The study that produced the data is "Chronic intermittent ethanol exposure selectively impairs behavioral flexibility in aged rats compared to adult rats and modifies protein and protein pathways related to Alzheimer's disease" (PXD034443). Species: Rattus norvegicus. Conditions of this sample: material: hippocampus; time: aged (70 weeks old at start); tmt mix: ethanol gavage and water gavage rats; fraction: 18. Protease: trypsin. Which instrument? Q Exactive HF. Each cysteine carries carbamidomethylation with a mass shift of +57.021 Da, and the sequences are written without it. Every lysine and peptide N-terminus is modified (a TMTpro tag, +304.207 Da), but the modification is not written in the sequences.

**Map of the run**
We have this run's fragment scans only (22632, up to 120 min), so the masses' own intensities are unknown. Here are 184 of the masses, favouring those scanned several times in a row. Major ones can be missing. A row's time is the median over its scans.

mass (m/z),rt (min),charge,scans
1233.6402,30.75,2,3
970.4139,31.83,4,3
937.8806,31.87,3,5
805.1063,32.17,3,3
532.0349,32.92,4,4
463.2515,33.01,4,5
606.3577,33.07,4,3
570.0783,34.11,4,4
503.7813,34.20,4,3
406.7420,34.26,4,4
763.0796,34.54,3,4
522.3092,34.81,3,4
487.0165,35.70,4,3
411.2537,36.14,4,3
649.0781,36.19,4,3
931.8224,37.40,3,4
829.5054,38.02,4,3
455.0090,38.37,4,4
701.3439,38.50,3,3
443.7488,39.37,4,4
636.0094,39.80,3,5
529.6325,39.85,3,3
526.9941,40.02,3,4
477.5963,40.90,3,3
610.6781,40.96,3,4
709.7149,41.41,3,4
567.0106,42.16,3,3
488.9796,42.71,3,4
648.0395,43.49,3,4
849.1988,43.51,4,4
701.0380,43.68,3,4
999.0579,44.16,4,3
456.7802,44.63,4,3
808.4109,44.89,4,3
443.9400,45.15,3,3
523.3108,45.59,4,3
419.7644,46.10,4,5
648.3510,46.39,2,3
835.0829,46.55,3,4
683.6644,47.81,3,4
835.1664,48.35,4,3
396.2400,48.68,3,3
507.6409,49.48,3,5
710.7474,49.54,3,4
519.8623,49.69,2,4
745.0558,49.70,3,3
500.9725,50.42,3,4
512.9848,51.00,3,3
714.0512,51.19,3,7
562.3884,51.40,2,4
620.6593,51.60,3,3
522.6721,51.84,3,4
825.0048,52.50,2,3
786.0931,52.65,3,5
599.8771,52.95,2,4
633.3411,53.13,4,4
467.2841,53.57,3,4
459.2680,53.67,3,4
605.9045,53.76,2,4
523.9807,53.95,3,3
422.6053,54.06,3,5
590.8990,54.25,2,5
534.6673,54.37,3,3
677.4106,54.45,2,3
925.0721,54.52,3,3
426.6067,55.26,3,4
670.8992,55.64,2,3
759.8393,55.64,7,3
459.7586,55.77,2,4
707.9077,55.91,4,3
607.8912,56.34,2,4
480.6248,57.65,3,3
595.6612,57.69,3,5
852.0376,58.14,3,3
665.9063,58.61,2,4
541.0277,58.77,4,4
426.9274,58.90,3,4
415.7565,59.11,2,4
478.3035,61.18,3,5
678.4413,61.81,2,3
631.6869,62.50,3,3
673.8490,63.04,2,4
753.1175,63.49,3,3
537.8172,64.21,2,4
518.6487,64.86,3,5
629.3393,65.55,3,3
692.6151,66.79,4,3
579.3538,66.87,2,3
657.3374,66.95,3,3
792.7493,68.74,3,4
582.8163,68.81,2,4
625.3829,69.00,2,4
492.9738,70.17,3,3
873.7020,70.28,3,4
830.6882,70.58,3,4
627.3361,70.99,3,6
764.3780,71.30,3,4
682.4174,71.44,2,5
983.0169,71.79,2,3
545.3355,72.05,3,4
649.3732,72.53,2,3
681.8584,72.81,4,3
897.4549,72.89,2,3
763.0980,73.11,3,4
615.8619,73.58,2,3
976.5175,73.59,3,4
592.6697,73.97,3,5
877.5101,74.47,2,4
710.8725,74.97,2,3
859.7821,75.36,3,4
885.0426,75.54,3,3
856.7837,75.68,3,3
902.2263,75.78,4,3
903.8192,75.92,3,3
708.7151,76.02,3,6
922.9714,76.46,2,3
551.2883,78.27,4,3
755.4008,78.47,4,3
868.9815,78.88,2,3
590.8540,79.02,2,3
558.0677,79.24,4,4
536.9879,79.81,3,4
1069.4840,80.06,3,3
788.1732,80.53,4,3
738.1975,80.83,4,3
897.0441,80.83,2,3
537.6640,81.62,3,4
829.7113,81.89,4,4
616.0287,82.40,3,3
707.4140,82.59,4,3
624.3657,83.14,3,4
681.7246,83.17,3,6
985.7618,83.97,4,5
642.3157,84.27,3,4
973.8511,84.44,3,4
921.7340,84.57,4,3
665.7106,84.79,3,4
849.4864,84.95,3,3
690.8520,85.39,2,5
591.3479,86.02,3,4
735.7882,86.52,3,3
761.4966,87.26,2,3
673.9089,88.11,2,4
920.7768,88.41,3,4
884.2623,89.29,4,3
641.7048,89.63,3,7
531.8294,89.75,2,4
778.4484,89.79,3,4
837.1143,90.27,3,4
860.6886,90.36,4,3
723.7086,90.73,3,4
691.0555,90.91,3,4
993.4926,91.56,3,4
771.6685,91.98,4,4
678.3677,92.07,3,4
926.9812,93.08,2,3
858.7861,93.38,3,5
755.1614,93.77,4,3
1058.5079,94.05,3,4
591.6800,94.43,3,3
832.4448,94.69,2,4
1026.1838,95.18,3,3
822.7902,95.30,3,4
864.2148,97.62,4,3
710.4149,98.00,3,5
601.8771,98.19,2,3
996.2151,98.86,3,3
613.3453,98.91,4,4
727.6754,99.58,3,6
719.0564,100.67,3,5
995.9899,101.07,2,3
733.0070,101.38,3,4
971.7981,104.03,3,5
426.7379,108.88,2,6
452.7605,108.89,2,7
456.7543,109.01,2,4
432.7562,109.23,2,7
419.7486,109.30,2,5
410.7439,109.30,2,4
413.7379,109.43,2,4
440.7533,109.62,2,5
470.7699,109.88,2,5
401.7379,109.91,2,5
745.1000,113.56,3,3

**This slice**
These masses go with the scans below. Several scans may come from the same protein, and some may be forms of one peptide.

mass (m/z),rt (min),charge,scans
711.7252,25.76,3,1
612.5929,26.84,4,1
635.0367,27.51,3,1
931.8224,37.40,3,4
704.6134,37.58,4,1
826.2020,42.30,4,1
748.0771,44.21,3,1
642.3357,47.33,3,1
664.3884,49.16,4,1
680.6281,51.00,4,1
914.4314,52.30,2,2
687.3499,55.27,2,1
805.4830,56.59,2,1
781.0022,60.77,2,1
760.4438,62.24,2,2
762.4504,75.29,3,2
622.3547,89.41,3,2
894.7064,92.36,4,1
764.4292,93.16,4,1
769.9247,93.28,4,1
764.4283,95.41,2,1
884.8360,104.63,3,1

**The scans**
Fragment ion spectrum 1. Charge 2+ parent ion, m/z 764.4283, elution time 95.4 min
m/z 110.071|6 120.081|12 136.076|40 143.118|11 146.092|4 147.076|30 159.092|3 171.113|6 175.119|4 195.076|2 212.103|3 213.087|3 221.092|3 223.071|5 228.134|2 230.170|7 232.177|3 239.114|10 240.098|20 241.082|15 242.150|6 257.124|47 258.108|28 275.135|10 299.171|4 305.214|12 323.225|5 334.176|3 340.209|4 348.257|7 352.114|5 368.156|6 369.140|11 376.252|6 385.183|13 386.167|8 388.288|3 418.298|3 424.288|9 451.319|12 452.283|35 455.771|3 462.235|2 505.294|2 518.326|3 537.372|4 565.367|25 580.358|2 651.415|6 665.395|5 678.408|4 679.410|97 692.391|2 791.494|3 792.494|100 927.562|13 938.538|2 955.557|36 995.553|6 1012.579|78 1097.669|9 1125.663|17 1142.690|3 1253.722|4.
Potential peptides: {"FINLYGLQQQ": "high"}
From: SLIT-ROBO Rho GTPase-activating protein 3 (Srgap3, F1M5M9)
Fragment ions: 120.081 (imm. F), 136.076 (imm. Y), 143.118 (internal GL-28), 147.076 (y1), 171.113 (internal GL), 221.092 (internal YG), 228.134 (internal IN), 242.150 (internal LQ), 257.124 (y2-18), 258.108 (y2-17), 275.135 (y2), 299.171 (internal GLQ), 305.214 (whole tag), 334.176 (internal LYG), 385.183 (y3-18), 386.167 (y3-17), 424.288 (a1), 452.283 (b1), 462.235 (internal YGLQ), 537.372 (a2), 565.367 (b2), 651.415 (a3), 679.410 (b3), 792.494 (b4), 927.562 (a5), 938.538 (b5-17), 955.557 (b5), 995.553 (b6-17), 1012.579 (b6), 1097.669 (a7), 1125.663 (b7), 1253.722 (b8)

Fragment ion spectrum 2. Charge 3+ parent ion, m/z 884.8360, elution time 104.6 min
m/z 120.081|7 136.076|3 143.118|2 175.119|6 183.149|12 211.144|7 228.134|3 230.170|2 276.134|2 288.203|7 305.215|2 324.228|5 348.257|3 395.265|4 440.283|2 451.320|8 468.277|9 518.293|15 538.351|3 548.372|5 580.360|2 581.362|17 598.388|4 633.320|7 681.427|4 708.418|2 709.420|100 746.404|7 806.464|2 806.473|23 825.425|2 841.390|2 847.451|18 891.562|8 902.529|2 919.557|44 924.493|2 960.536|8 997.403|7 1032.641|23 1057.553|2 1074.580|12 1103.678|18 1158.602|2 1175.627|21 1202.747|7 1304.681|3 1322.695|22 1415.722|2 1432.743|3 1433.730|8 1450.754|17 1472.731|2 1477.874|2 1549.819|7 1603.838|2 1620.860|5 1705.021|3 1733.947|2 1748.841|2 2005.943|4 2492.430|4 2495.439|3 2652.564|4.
Potential peptides: {"YLQPLLAVQFTNLTLDTEIR": "high"}
From: Sodium/potassium-transporting ATPase subunit beta-1 (Atp1b1, P07340)
Fragment ions: 120.081 (imm. F), 136.076 (imm. Y), 175.119 (y1), 183.149 (internal PL-28), 211.144 (internal PL), 228.134 (internal VQ), 276.134 (internal QF), 288.203 (y2), 305.215 (whole tag), 324.228 (internal PLL), 395.265 (internal PLLA), 440.283 (a1), 468.277 (b1), 518.293 (y4), 581.362 (b2), 633.320 (y5), 681.427 (a3), 709.420 (b3), 746.404 (y6), 806.473 (b4), 847.451 (y7), 891.562 (a5), 902.529 (b5-17), 919.557 (b5), 960.536 (y8), 1032.641 (b6), 1057.553 (y9-17), 1074.580 (y9), 1103.678 (b7), 1158.602 (y10-17), 1175.627 (y10), 1202.747 (b8), 1304.681 (y11-18), 1322.695 (y11), 1432.743 (y12-18), 1433.730 (y12-17), 1450.754 (y12), 1477.874 (b10), 1549.819 (y13), 1603.838 (y14-17), 1620.860 (y14), 1733.947 (y15)

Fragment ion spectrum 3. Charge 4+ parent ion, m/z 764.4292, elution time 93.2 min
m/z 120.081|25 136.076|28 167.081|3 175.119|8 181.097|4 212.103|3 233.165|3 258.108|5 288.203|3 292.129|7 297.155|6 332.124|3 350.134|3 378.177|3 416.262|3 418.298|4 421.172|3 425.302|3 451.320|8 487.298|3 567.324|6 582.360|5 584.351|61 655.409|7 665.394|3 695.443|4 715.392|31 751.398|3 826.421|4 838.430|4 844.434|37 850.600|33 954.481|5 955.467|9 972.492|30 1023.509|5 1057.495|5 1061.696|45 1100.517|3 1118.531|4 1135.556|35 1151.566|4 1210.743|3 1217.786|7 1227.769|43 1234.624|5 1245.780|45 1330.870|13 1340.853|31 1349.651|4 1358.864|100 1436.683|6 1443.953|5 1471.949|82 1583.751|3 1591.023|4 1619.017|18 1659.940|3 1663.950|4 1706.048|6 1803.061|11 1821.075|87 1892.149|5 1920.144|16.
Potential peptides: {"LKPNPSLLFSDVYQEMPAQLR": "high"}
From: 2-oxoisovalerate dehydrogenase subunit alpha, mitochondrial (Bckdha, P11960)
Fragment ions: 120.081 (imm. F), 136.076 (imm. Y), 175.119 (y1), 212.103 (internal PN), 258.108 (internal QE), 288.203 (y2), 292.129 (internal YQ), 297.155 (internal PAQ), 332.124 (internal FSD-18), 350.134 (internal FSD), 416.262 (y3), 418.298 (b1), 421.172 (internal YQE), 487.298 (y4), 567.324 (y5-17), 584.351 (y5), 715.392 (y6), 826.421 (y7-18), 844.434 (y7), 850.600 (b2), 954.481 (y8-18), 955.467 (y8-17), 972.492 (y8), 1061.696 (b4), 1118.531 (y9-17), 1135.556 (y9), 1217.786 (a6), 1227.769 (b6-18), 1234.624 (y10), 1245.780 (b6), 1330.870 (a7), 1340.853 (b7-18), 1349.651 (y11), 1358.864 (b7), 1436.683 (y12), 1443.953 (a8), 1471.949 (b8), 1583.751 (y13), 1591.023 (a9), 1619.017 (b9), 1706.048 (b10), 1803.061 (b11-18), 1821.075 (b11), 1892.149 (a12), 1920.144 (b12)

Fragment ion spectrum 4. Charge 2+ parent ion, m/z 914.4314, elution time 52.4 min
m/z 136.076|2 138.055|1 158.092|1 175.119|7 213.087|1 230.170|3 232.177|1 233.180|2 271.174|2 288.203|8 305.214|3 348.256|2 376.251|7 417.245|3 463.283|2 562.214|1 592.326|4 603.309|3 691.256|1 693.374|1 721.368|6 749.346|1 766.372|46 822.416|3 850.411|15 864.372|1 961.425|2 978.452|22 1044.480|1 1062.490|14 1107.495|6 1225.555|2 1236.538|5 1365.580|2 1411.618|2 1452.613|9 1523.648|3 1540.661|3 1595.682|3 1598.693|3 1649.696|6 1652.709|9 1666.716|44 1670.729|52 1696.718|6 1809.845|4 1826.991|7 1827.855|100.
Potential peptides: {"ASEEEPDYGEELR": "high"}
From: Secretogranin-1 (Chgb, O35314)
Fragment ions: 136.076 (imm. Y), 158.092 (y1-17), 175.119 (y1), 213.087 (internal PD), 271.174 (y2-17), 288.203 (y2), 305.214 (whole tag), 348.256 (a1), 376.251 (b1), 417.245 (y3), 463.283 (b2), 562.214 (internal PDYGE), 592.326 (b3), 603.309 (y5), 691.256 (internal PDYGEE), 693.374 (a4), 721.368 (b4), 749.346 (y6-17), 766.372 (y6), 822.416 (a5), 850.411 (b5), 864.372 (y7-17), 961.425 (y8-17), 978.452 (y8), 1044.480 (b7-18), 1062.490 (b7), 1107.495 (y9), 1225.555 (b8), 1236.538 (y10), 1365.580 (y11), 1411.618 (b10), 1452.613 (y12), 1540.661 (b11), 1827.855 (parent)

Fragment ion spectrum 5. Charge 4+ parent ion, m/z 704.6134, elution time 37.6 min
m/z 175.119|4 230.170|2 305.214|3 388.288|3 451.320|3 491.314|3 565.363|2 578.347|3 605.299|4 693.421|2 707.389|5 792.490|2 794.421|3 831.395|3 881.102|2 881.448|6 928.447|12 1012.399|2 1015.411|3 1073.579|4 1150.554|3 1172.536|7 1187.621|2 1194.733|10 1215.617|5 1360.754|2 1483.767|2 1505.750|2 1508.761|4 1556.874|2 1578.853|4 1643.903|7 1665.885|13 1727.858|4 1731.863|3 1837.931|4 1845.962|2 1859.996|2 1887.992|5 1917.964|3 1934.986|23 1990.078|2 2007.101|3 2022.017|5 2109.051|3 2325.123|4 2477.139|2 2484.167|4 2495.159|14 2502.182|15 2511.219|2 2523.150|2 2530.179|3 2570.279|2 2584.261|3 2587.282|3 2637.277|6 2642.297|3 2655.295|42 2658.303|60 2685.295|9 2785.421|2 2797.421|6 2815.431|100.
Potential peptides: {"SVSESSPGDSPVKPPEGSSGAAR and a sodium ion in place of a proton (+21.982 Da), position not fixed by the fragments": "fairly high"}
From: Caskin-1 (Caskin1, Q8VHK2)
Fragment ions: 175.119 (y1), 305.214 (whole tag), 491.314 (b2), 578.347 (b3), 605.299 (y7), 707.389 (b4), 794.421 (b5), 831.395 (y9), 881.448 (b6), 928.447 (y10), 1172.536 (b9), 1360.754 (y11), 1556.874 (y13), 1643.903 (y14), 1837.931 (y16), 1859.996 (a13), 1887.992 (b13), 1917.964 (y17-17), 1934.986 (y17), 2022.017 (y18), 2109.051 (y19), 2325.123 (y21), 2570.279 (b21), 2815.431 (parent)

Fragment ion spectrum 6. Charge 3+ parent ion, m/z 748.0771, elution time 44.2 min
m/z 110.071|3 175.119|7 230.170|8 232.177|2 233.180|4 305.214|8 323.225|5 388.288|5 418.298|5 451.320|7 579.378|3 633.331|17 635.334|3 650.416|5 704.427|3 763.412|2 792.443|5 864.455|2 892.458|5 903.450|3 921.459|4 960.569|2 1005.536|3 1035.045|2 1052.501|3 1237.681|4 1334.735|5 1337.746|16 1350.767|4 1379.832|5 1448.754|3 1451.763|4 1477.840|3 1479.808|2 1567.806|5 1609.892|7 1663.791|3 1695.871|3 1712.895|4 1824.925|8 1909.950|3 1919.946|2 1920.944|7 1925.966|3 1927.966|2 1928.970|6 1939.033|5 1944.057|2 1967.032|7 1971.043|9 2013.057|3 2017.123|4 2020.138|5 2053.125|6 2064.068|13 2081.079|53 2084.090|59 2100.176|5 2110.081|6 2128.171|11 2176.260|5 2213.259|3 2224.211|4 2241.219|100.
Potential peptides: {"ISEEELGKN[+0.9840]GSQSVR": "medium"}
From: Ankyrin repeat and sterile alpha motif domain-containing protein 1B (Anks1b, P0C6S7), if the peptide is right
Fragment ions: 175.119 (y1), 305.214 (whole tag), 418.298 (b1), 633.331 (y6), 763.412 (b4), 892.458 (b5), 1005.536 (b6), 1237.681 (y9), 1350.767 (y10), 1477.840 (b8-17), 1479.808 (y11), 1609.892 (b9), 1824.925 (y14)

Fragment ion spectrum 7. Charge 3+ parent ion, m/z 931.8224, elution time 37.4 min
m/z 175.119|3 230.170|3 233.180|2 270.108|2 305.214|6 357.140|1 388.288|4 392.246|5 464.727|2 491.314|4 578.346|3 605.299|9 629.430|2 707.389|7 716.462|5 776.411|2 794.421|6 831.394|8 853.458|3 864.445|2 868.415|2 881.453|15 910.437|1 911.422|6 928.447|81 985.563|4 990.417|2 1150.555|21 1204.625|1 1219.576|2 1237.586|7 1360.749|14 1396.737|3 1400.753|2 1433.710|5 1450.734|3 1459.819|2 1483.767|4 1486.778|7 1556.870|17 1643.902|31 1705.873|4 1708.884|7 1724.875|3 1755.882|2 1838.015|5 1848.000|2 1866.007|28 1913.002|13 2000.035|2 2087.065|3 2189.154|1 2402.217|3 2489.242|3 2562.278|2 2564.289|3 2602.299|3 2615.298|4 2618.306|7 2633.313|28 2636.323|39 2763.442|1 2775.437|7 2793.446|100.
Relative to scan 5, this peptide measures about 21.98 Da lighter. The peaks in common include that scan's b6, y1, y7, y9, y10, y11, y13 and y14. Moved by the same mass: scan 5's b9 to 1150.555, b13 to 1866.007, y17 to 1913.002, y18 to 2000.035, y19 to 2087.065.
Potential peptides: {"SVSESSPGDSPVKPPEGSSGAAR": "high"}
From: Caskin-1 (Caskin1, Q8VHK2)
Fragment ions: 175.119 (y1), 270.108 (internal PGD), 305.214 (whole tag), 357.140 (internal SPGD), 392.246 (b1), 464.727 (y10(2+)), 491.314 (b2), 578.346 (b3), 605.299 (y7), 629.430 (internal PVK), 707.389 (b4), 716.462 (internal SPVK), 776.411 (b5-18), 794.421 (b5), 831.394 (y9), 853.458 (a6), 881.453 (b6), 910.437 (y10-18), 911.422 (y10-17), 928.447 (y10), 1150.555 (b9), 1219.576 (b10-18), 1237.586 (b10), 1360.749 (y11), 1433.710 (b12), 1459.819 (y12), 1556.870 (y13), 1643.902 (y14), 1838.015 (a13), 1848.000 (b13-18), 1866.007 (b13), 1913.002 (y17), 2000.035 (y18), 2087.065 (y19), 2189.154 (b16), 2402.217 (y22), 2602.299 (b22-17), 2793.446 (parent)

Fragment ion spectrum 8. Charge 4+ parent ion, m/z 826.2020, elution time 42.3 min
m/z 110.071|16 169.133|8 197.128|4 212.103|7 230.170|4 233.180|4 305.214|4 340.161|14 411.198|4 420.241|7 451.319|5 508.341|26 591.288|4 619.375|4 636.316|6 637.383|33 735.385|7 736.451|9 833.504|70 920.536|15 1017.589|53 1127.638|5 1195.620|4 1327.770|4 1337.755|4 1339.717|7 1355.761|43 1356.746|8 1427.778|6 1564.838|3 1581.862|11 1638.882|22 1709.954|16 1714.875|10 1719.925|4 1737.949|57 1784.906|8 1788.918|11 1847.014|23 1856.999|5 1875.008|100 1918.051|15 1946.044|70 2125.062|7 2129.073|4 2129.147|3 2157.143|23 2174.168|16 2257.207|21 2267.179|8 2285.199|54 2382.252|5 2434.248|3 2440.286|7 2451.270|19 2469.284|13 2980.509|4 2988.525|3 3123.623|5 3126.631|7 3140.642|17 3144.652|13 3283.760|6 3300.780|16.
Potential peptides: {"DSEVSTKPEGVHAPNQPSPVEGK": "high"}
From: Reticulon-1 (Rtn1, Q64548)
Fragment ions: 110.071 (imm. H), 169.133 (internal PV-28), 197.128 (internal PV), 212.103 (internal PN), 305.214 (whole tag), 340.161 (internal PNQ), 411.198 (internal APNQ), 420.241 (b1), 451.319 (y1), 508.341 (y2), 591.288 (internal PEGVHA), 619.375 (y3-18), 636.316 (b3), 637.383 (y3), 735.385 (b4), 736.451 (y4), 833.504 (y5), 920.536 (y6), 1017.589 (y7), 1127.638 (y8-18), 1327.770 (a7), 1337.755 (b7-18), 1339.717 (y10-17), 1355.761 (b7), 1356.746 (y10), 1427.778 (y11), 1564.838 (y12), 1581.862 (b9), 1638.882 (b10), 1709.954 (a11), 1719.925 (b11-18), 1737.949 (b11), 1847.014 (a12), 1856.999 (b12-18), 1875.008 (b12), 1918.051 (a13), 1946.044 (b13), 2129.147 (a15), 2157.143 (b15), 2257.207 (a16), 2267.179 (b16-18), 2285.199 (b16), 2382.252 (b17), 2451.270 (b18-18), 2469.284 (b18)

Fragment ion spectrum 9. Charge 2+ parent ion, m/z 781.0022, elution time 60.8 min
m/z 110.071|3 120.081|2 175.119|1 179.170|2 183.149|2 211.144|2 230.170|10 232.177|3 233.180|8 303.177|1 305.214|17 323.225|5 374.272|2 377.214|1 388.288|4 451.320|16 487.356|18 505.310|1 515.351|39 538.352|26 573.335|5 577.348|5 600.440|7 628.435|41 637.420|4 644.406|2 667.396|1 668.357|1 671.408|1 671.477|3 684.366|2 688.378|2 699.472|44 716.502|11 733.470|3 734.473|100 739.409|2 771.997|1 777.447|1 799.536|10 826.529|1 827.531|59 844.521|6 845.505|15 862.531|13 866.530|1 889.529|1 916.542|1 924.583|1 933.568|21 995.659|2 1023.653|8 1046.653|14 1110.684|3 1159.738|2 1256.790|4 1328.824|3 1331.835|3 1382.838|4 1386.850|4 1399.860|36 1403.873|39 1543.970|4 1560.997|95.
Potential peptides: {"PILAQPVSK": "high"}
From: Caskin-1 (Caskin1, Q8VHK2)
Fragment ions: 305.214 (whole tag), 374.272 (a1), 451.320 (y1), 487.356 (a2), 515.351 (b2), 538.352 (y2), 600.440 (a3), 628.435 (b3), 637.420 (y3), 671.477 (a4), 699.472 (b4), 734.473 (y4), 771.997 (parent-18(2+)), 799.536 (a5), 827.531 (b5), 844.521 (y5-18), 845.505 (y5-17), 862.531 (y5), 916.542 (y6-17), 924.583 (b6), 933.568 (y6), 995.659 (a7), 1023.653 (b7), 1046.653 (y7), 1110.684 (b8), 1159.738 (y8), 1560.997 (parent)

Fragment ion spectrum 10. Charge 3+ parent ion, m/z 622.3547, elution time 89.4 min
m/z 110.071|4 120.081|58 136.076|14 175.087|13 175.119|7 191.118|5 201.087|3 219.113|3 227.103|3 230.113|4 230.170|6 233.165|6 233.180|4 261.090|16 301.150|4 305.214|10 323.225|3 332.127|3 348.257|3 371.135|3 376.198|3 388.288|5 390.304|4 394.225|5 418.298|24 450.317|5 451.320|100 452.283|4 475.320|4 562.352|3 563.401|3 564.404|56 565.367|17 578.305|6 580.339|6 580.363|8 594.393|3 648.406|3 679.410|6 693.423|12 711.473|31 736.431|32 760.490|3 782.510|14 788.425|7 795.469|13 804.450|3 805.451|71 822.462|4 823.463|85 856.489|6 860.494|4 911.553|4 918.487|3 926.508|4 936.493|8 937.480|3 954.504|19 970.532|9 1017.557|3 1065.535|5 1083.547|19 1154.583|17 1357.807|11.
Potential peptides: {"LFNGSMEAFIK": "high"}
From: SLIT-ROBO Rho GTPase-activating protein 3 (Srgap3, F1M5M9)
Fragment ions: 120.081 (imm. F), 191.118 (internal AF-28), 201.087 (internal EA), 219.113 (internal AF), 261.090 (internal ME), 305.214 (whole tag), 332.127 (internal MEA), 390.304 (a1), 418.298 (b1), 451.320 (y1), 564.404 (y2), 565.367 (b2), 679.410 (b3), 711.473 (y3), 736.431 (b4), 782.510 (y4), 795.469 (a5), 805.451 (b5-18), 823.463 (b5), 911.553 (y5), 926.508 (a6), 936.493 (b6-18), 937.480 (b6-17), 954.504 (b6), 1065.535 (b7-18), 1083.547 (b7), 1154.583 (b8)

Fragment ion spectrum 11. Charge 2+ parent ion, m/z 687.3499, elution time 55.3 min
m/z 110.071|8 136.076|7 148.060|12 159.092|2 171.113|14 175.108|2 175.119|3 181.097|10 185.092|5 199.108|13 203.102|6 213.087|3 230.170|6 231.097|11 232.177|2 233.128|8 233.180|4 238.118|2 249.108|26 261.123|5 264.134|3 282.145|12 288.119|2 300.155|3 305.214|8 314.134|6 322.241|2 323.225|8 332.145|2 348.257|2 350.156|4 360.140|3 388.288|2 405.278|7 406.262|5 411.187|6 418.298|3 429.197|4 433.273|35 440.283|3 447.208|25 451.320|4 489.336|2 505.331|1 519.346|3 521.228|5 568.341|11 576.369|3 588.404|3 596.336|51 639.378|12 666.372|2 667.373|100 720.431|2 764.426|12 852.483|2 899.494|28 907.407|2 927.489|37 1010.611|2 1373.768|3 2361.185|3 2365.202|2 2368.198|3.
Potential peptides: {"QYAPYPTTE": "high"}
From: Secretogranin-1 (Chgb, O35314)
Fragment ions: 136.076 (imm. Y), 148.060 (y1), 171.113 (internal PT-28), 175.108 (internal TT-28), 181.097 (internal PT-18), 185.092 (internal TT-18), 199.108 (internal PT), 203.102 (internal TT), 231.097 (y2-18), 233.128 (internal PY-28), 249.108 (y2), 261.123 (internal PY), 282.145 (internal PTT-18), 300.155 (internal PTT), 305.214 (whole tag), 332.145 (y3-18), 350.156 (y3), 405.278 (a1), 429.197 (y4-18), 433.273 (b1), 447.208 (y4), 568.341 (a2), 596.336 (b2), 639.378 (a3), 667.373 (b3), 764.426 (b4), 899.494 (a5), 927.489 (b5)

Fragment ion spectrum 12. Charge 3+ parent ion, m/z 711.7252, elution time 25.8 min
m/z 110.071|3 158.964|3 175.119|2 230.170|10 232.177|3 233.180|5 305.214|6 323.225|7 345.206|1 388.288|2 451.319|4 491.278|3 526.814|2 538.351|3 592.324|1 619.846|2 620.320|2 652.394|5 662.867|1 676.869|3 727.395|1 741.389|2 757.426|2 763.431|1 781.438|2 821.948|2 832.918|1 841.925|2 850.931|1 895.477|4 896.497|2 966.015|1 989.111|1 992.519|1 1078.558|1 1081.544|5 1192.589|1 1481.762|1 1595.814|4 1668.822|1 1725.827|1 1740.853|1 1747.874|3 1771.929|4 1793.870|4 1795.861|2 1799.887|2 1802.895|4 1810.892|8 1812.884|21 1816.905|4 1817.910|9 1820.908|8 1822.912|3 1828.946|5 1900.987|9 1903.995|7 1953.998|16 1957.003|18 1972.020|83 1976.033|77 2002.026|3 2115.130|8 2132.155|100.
Potential peptides: {"GEEKGENENSK": "fairly high"}
From: Secretogranin-1 (Chgb, O35314)
Fragment ions: 305.214 (whole tag), 451.319 (y1), 491.278 (b2), 526.814 (b4(2+)), 538.351 (y2), 592.324 (a3), 619.846 (b6(2+)), 620.320 (b3), 652.394 (y3), 676.869 (b7(2+)), 741.389 (b8(2+)), 757.426 (y8(2+)), 763.431 (y4-18), 781.438 (y4), 821.948 (y9(2+)), 832.918 (b10-18(2+)), 841.925 (b10(2+)), 895.477 (y5), 1081.544 (y7), 1481.762 (b8), 1595.814 (b9), 1771.929 (y10)

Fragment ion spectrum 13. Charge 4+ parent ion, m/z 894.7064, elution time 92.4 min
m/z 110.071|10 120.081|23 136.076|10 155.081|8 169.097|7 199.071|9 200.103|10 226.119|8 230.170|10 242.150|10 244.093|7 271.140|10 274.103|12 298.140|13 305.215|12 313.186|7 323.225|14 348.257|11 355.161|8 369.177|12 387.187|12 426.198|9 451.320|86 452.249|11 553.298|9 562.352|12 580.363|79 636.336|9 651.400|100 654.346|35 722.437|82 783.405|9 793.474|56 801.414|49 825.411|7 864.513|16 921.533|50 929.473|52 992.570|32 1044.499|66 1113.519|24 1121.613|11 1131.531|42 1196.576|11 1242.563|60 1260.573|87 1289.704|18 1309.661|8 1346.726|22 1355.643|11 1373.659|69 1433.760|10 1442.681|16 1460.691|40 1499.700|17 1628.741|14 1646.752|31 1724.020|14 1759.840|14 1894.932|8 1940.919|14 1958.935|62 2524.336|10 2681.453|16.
Potential peptides: {"M[+15.9949]TTFQDSELSGELQAALSGPAEAGAAAAEK": "high"}
From: Caskin-1 (Caskin1, Q8VHK2)
Fragment ions: 120.081 (imm. F), 155.081 (internal GP), 169.097 (internal PA), 200.103 (internal QA), 226.119 (internal GPA), 242.150 (internal LQ), 244.093 (internal QD), 271.140 (internal QAA), 274.103 (internal SGE), 298.140 (internal PAE), 305.215 (whole tag), 313.186 (internal LQA), 355.161 (internal GPAE), 369.177 (internal PAEA), 387.187 (internal ELSG), 426.198 (internal PAEAG), 451.320 (y1), 452.249 (b1), 553.298 (b2), 562.352 (y2-18), 580.363 (y2), 636.336 (b3-18), 651.400 (y3), 654.346 (b3), 722.437 (y4), 783.405 (b4-18), 793.474 (y5), 801.414 (b4), 864.513 (y6), 921.533 (y7), 929.473 (b5), 992.570 (y8), 1044.499 (b6), 1113.519 (b7-18), 1121.613 (y9), 1131.531 (b7), 1196.576 (b8-64), 1242.563 (b8-18), 1260.573 (b8), 1289.704 (y11), 1309.661 (b9-64), 1346.726 (y12), 1355.643 (b9-18), 1373.659 (b9), 1433.760 (y13), 1442.681 (b10-18), 1460.691 (b10), 1499.700 (b11-18), 1628.741 (b12-18), 1646.752 (b12), 1759.840 (b13), 1894.932 (b15-64), 1940.919 (b15-18), 1958.935 (b15)

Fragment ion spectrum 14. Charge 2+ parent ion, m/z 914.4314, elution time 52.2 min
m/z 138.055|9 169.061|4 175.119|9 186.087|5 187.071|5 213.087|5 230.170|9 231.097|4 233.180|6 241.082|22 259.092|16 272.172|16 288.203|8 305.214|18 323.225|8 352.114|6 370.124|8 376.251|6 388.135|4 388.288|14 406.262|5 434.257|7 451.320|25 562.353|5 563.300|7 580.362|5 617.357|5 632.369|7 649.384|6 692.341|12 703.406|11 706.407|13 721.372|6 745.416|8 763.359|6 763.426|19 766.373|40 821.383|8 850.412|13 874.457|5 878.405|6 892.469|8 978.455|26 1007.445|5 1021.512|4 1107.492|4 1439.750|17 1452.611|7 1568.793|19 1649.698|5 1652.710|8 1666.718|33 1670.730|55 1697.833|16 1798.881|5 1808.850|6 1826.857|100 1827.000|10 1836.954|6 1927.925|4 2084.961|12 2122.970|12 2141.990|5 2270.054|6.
The same precursor as scan 4 and at about the same time. Recurring here: that scan's b4, b5, y1, y2, y6, y8, y9 and y12.
Potential peptides: {"ASEEEPDYGEELR": "high"}
From: Secretogranin-1 (Chgb, O35314)
Fragment ions: 175.119 (y1), 288.203 (y2), 305.214 (whole tag), 376.251 (b1), 721.372 (b4), 766.373 (y6), 850.412 (b5), 978.455 (y8), 1107.492 (y9), 1452.611 (y12)

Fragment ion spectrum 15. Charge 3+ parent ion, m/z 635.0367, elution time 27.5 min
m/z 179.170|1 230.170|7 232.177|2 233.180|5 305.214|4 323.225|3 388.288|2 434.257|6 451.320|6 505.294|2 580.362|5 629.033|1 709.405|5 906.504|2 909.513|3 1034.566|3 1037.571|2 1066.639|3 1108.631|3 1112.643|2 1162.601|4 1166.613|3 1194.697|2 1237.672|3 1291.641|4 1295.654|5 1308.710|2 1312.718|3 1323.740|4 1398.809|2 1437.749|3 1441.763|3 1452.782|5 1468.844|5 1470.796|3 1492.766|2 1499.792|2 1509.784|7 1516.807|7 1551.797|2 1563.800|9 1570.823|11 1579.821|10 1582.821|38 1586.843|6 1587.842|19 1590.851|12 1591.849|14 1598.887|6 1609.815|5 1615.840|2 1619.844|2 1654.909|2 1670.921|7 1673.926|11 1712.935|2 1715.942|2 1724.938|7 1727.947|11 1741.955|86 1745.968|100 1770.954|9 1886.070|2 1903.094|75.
Potential peptides: {"EAEKQEEK": "fairly high"}
From: SLIT-ROBO Rho GTPase-activating protein 3 (Srgap3, F1M5M9)
Fragment ions: 305.214 (whole tag), 434.257 (b1), 451.320 (y1), 505.294 (b2), 580.362 (y2), 629.033 (parent-18(3+)), 709.405 (y3), 1066.639 (b4), 1194.697 (b5), 1323.740 (b6), 1398.809 (y6), 1452.782 (b7), 1903.094 (parent)

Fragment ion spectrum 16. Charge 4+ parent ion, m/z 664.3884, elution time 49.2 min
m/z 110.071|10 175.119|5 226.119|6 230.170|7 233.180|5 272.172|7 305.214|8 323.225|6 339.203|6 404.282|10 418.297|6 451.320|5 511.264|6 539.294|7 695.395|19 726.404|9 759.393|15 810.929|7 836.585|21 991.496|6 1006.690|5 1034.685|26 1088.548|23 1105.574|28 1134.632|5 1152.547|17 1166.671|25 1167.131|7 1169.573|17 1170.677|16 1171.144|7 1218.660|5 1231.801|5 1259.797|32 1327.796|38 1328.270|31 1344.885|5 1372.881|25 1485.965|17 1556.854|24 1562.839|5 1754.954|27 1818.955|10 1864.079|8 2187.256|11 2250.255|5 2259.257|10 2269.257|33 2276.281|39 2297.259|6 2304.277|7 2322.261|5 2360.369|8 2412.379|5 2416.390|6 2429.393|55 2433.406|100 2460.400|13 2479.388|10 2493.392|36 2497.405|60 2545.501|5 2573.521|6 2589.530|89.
Potential peptides: {"VKPTPQLLPPTDRPM[+15.9949]SPR": "high"}
From: Caskin-1 (Caskin1, Q8VHK2)
Fragment ions: 175.119 (y1), 272.172 (y2), 305.214 (whole tag), 404.282 (b1), 539.294 (y5-64), 695.395 (y6-64), 759.393 (y6), 810.929 (y14(2+)), 836.585 (b2), 1006.690 (a4), 1034.685 (b4), 1105.574 (y10-64), 1152.547 (y10-17), 1169.573 (y10), 1218.660 (y11-64), 1231.801 (a6), 1259.797 (b6), 1344.885 (a7), 1372.881 (b7), 1485.965 (b8), 1556.854 (y14-64), 1754.954 (y16-64), 1818.955 (y16), 2187.256 (y17-64)

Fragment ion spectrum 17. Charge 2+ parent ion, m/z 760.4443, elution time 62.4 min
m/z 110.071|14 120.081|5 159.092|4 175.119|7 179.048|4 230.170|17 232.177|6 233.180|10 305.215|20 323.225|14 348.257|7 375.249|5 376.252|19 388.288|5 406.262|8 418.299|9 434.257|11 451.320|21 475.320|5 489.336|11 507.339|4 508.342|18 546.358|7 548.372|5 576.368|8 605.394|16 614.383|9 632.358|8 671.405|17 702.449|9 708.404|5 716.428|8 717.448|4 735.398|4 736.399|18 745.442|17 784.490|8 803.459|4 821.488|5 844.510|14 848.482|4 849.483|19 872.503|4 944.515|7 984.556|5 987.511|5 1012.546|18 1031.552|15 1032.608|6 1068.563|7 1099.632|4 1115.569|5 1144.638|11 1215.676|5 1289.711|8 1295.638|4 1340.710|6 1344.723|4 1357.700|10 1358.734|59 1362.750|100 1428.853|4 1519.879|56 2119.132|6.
Potential peptides: {"ALSCLYGK": "high"}
From: Kynurenine--oxoglutarate transaminase 3 (Kyat3, Q58FK9)
Fragment ions: 305.215 (whole tag), 348.257 (a1), 376.252 (b1), 451.320 (y1), 489.336 (b2), 508.342 (y2), 548.372 (a3), 576.368 (b3), 671.405 (y3), 708.404 (a4), 736.399 (b4), 784.490 (y4), 821.488 (a5), 849.483 (b5), 944.515 (y5), 984.556 (a6), 1012.546 (b6), 1031.552 (y6), 1144.638 (y7), 1519.879 (parent)

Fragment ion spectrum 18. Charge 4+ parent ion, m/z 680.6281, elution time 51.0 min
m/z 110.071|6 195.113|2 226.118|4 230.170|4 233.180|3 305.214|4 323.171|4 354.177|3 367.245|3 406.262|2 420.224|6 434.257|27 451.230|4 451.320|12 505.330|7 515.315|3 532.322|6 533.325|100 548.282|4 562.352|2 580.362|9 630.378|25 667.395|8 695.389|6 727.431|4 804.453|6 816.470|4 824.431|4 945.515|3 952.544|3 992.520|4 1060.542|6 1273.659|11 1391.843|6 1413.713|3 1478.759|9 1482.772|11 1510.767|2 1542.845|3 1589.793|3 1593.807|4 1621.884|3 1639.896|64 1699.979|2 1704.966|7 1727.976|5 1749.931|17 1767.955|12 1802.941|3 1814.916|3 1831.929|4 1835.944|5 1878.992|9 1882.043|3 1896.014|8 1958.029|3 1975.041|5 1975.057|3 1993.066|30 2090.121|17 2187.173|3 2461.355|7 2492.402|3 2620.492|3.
Potential peptides: {"EVPPPQQPLRPPSPAEDEK": "high"}
From: Glucosidase 2 subunit beta (Prkcsh, F7EM53)
Fragment ions: 195.113 (internal PP), 226.118 (internal PQ), 305.214 (whole tag), 323.171 (internal PPQ), 354.177 (internal PQQ), 367.245 (internal PLR), 406.262 (a1), 420.224 (internal PPPQ), 434.257 (b1), 451.230 (internal PPQQ), 451.320 (y1), 505.330 (a2), 515.315 (b2-18), 533.325 (b2), 548.282 (internal PPPQQ), 562.352 (y2-18), 580.362 (y2), 630.378 (b3), 695.389 (y3), 727.431 (b4), 824.431 (y4), 952.544 (b6), 992.520 (y6), 1273.659 (y9), 1542.845 (y11), 1621.884 (y12-18), 1639.896 (y12), 1699.979 (a13), 1727.976 (b13), 1749.931 (y13-18), 1767.955 (y13), 1878.992 (y14-17), 1896.014 (y14), 1975.057 (y15-18), 1993.066 (y15), 2090.121 (y16), 2187.173 (y17)

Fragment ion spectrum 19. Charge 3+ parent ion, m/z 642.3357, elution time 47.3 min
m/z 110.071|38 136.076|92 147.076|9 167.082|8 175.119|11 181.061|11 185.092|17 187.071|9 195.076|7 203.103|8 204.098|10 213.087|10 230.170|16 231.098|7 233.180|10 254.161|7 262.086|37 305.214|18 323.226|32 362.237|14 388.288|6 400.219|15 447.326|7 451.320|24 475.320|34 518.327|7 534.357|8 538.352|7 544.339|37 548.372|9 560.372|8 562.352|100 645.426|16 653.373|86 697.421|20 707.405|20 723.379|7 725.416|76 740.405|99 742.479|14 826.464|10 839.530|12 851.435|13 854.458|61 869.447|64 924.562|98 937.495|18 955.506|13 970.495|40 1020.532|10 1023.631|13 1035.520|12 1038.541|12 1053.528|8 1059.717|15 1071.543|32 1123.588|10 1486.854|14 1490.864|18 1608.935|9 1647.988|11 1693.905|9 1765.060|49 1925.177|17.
Potential peptides: {"GLSYETTESPRPVGQ": "high"}
From: Reticulon-1 (Rtn1, Q64548)
Fragment ions: 136.076 (imm. Y), 147.076 (y1), 167.082 (internal SP-18), 185.092 (internal SP), 187.071 (y2-17), 203.103 (internal TT), 204.098 (y2), 213.087 (internal ET-18), 231.098 (internal ET), 254.161 (internal PR), 305.214 (whole tag), 362.237 (b1), 400.219 (y4), 447.326 (a2), 475.320 (b2), 534.357 (a3), 544.339 (b3-18), 562.352 (b3), 653.373 (y6), 697.421 (a4), 707.405 (b4-18), 723.379 (y7-17), 725.416 (b4), 740.405 (y7), 826.464 (a5), 851.435 (y8-18), 854.458 (b5), 869.447 (y8), 937.495 (b6-18), 955.506 (b6), 970.495 (y9), 1038.541 (b7-18), 1053.528 (y10-18), 1071.543 (y10)

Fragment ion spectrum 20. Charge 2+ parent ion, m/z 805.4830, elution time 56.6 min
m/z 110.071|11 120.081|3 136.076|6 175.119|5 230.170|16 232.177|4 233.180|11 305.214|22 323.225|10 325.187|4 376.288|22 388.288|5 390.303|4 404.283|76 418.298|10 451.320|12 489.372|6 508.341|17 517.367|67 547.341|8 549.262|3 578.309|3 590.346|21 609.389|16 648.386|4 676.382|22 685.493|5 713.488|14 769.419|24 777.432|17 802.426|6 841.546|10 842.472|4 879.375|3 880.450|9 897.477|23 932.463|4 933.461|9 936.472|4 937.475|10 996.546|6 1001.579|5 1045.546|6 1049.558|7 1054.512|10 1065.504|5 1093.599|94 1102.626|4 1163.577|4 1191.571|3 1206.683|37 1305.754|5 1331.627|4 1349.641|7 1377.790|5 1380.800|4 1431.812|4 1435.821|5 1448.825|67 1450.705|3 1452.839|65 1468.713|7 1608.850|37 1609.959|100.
Potential peptides: {"VLPVQCTGK": "high"}
From: Sodium/potassium-transporting ATPase subunit beta-1 (Atp1b1, P07340)
Fragment ions: 305.214 (whole tag), 325.187 (internal PVQ), 376.288 (a1), 404.283 (b1), 451.320 (y1), 489.372 (a2), 508.341 (y2), 517.367 (b2), 609.389 (y3), 685.493 (a4), 713.488 (b4), 769.419 (y4), 841.546 (b5), 880.450 (y5-17), 897.477 (y5), 996.546 (y6), 1001.579 (b6), 1093.599 (y7), 1102.626 (b7), 1206.683 (y8), 1609.959 (parent)

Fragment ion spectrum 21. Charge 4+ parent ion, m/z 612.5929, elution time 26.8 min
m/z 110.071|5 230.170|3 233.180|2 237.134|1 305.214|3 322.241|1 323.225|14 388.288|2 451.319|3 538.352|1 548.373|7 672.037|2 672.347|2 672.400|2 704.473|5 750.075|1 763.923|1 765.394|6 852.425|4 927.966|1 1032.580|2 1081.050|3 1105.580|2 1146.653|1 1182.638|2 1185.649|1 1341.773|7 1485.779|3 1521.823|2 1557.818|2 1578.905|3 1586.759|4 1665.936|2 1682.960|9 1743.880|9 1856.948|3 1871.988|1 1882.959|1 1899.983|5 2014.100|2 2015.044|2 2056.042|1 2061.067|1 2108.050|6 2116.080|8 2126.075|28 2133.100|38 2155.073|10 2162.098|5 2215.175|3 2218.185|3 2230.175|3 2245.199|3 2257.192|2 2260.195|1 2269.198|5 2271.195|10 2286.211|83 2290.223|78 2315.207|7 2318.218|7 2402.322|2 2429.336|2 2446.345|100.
Potential peptides: {"ETTESPRPVGQAADRPK": "fairly high"}
From: Reticulon-1 (Rtn1, Q64548)
Fragment ions: 305.214 (whole tag), 451.319 (y1), 548.373 (y2), 672.037 (y16(3+)), 704.473 (y3), 765.394 (b4), 852.425 (b5), 1105.580 (b7), 1146.653 (y8), 1557.818 (b12), 1578.905 (y12-17), 1665.936 (y13-17), 1682.960 (y13), 1743.880 (b14), 1871.988 (a15), 1882.959 (b15-17), 1899.983 (b15), 2014.100 (y16)

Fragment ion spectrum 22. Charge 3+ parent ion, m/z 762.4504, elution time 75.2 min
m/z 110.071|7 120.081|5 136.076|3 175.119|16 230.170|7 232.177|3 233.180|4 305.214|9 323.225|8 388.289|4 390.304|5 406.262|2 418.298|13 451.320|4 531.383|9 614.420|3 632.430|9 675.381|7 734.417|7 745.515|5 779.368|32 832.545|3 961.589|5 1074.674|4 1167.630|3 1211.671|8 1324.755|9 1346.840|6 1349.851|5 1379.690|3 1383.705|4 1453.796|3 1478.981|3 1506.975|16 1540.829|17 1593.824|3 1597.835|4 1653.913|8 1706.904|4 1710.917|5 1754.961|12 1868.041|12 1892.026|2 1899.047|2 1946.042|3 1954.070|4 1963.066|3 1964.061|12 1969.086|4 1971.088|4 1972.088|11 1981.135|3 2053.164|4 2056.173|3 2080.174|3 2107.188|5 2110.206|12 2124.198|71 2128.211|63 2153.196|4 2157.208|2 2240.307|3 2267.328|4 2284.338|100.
Potential peptides: {"LLTISELKPTYQDR": "high"}
From: Sodium/potassium-transporting ATPase subunit beta-1 (Atp1b1, P07340)
Fragment ions: 136.076 (imm. Y), 175.119 (y1), 305.214 (whole tag), 390.304 (a1), 418.298 (b1), 531.383 (b2), 614.420 (b3-18), 632.430 (b3), 745.515 (b4), 779.368 (y6), 832.545 (b5), 961.589 (b6), 1074.674 (b7), 1211.671 (y7), 1324.755 (y8), 1453.796 (y9), 1478.981 (a8), 1506.975 (b8), 1540.829 (y10), 1653.913 (y11), 1754.961 (y12), 1868.041 (y13)

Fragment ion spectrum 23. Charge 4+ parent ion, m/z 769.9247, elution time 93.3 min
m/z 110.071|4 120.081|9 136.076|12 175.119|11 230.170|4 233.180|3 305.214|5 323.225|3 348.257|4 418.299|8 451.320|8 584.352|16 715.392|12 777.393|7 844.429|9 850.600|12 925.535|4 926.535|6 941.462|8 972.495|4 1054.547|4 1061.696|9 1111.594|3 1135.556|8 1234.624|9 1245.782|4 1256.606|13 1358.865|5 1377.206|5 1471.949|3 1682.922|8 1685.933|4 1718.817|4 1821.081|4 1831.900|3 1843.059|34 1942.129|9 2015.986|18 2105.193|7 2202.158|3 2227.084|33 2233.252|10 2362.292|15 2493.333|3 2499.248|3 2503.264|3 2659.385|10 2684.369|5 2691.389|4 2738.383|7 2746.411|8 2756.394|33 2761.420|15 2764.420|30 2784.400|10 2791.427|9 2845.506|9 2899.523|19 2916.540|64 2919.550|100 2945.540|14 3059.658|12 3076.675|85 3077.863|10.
Relative to scan 3, the neutral mass is about 21.98 Da heavier. The peaks in common include scan 3's b8, y1, y5, y6, y7, y8, y9 and y10. Shifted by that mass: scan 3's b11 to 1843.059, b12 to 1942.129.
Potential peptides: {"LKPNPSLLFSDVYQEMPAQLR + a sodium ion in place of a proton (+21.982 Da) (site open)": "fairly high"}
From: 2-oxoisovalerate dehydrogenase subunit alpha, mitochondrial (Bckdha, P11960)
Fragment ions: 120.081 (imm. F), 136.076 (imm. Y), 175.119 (y1), 305.214 (whole tag), 418.299 (b1), 584.352 (y5), 715.392 (y6), 844.429 (y7), 850.600 (b2), 972.495 (y8), 1061.696 (b4), 1135.556 (y9), 1234.624 (y10), 1245.782 (b6), 1358.865 (b7), 1471.949 (b8), 1718.817 (y14), 1831.900 (y15), 1843.059 (b11), 1942.129 (b12), 2015.986 (y17), 2105.193 (b13), 2227.084 (y19), 2233.252 (b14), 2362.292 (b15), 2493.333 (b16), 2659.385 (y20), 3076.675 (parent)

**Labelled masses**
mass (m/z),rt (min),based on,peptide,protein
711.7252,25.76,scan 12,GEEKGENENSK,Chgb
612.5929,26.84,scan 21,ETTESPRPVGQAADRPK,Rtn1
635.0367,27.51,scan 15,EAEKQEEK,Srgap3
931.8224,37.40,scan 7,SVSESSPGDSPVKPPEGSSGAAR,Caskin1
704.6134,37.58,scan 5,SVSESSPGDSPVKPPEGSSGAAR with a sodium ion in place of a proton (+21.982 Da); the site is not settled,Caskin1
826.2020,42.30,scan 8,DSEVSTKPEGVHAPNQPSPVEGK,Rtn1
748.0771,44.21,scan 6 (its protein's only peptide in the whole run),ISEEELGKN[+0.9840]GSQSVR (uncertain),"Anks1b, if the peptide is right (rests on one peptide)"
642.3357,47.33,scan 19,GLSYETTESPRPVGQ,Rtn1
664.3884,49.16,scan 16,VKPTPQLLPPTDRPM[+15.9949]SPR,Caskin1
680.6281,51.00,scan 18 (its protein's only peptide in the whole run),EVPPPQQPLRPPSPAEDEK,Prkcsh (rests on one peptide)
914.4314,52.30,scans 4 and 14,ASEEEPDYGEELR,Chgb
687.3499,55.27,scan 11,QYAPYPTTE,Chgb
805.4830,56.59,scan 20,VLPVQCTGK,Atp1b1
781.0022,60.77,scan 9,PILAQPVSK,Caskin1
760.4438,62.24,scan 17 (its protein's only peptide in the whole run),ALSCLYGK,Kyat3 (rests on one peptide)
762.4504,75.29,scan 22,LLTISELKPTYQDR,Atp1b1
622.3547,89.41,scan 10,LFNGSMEAFIK,Srgap3
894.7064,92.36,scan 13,M[+15.9949]TTFQDSELSGELQAALSGPAEAGAAAAEK,Caskin1
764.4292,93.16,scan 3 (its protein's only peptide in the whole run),LKPNPSLLFSDVYQEMPAQLR,Bckdha (rests on one peptide)
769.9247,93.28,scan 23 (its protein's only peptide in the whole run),LKPNPSLLFSDVYQEMPAQLR with a sodium ion in place of a proton (+21.982 Da); the site is not settled,Bckdha (rests on one peptide)
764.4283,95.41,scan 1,FINLYGLQQQ,Srgap3
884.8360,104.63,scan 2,YLQPLLAVQFTNLTLDTEIR,Atp1b1

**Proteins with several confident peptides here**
- Scans 1, 10 and 15: 3 peptides of SLIT-ROBO Rho GTPase-activating protein 3 (Srgap3, F1M5M9). These scans cover residues 183-190, 503-513 and 529-538 of its 1099 residues.
- Scans 2, 20 and 22: 3 peptides of Sodium/potassium-transporting ATPase subunit beta-1 (Atp1b1, P07340). These scans cover residues 58-71, 209-217 and 255-274 of its 304 residues.
- Scans 4, 11, 12 and 14: 3 peptides of Secretogranin-1 (Chgb, O35314). These scans cover residues 70-80, 332-344 and 500-508 of its 675 residues.
- Scans 5, 7, 9, 13 and 16: 4 peptides of Caskin-1 (Caskin1, Q8VHK2). These scans cover residues 423-445, 651-680, 805-822 and 1231-1239 of its 1430 residues.
- Scans 8, 19 and 21: 3 peptides of Reticulon-1 (Rtn1, Q64548). These scans cover residues 224-246 and 363-383 of its 777 residues.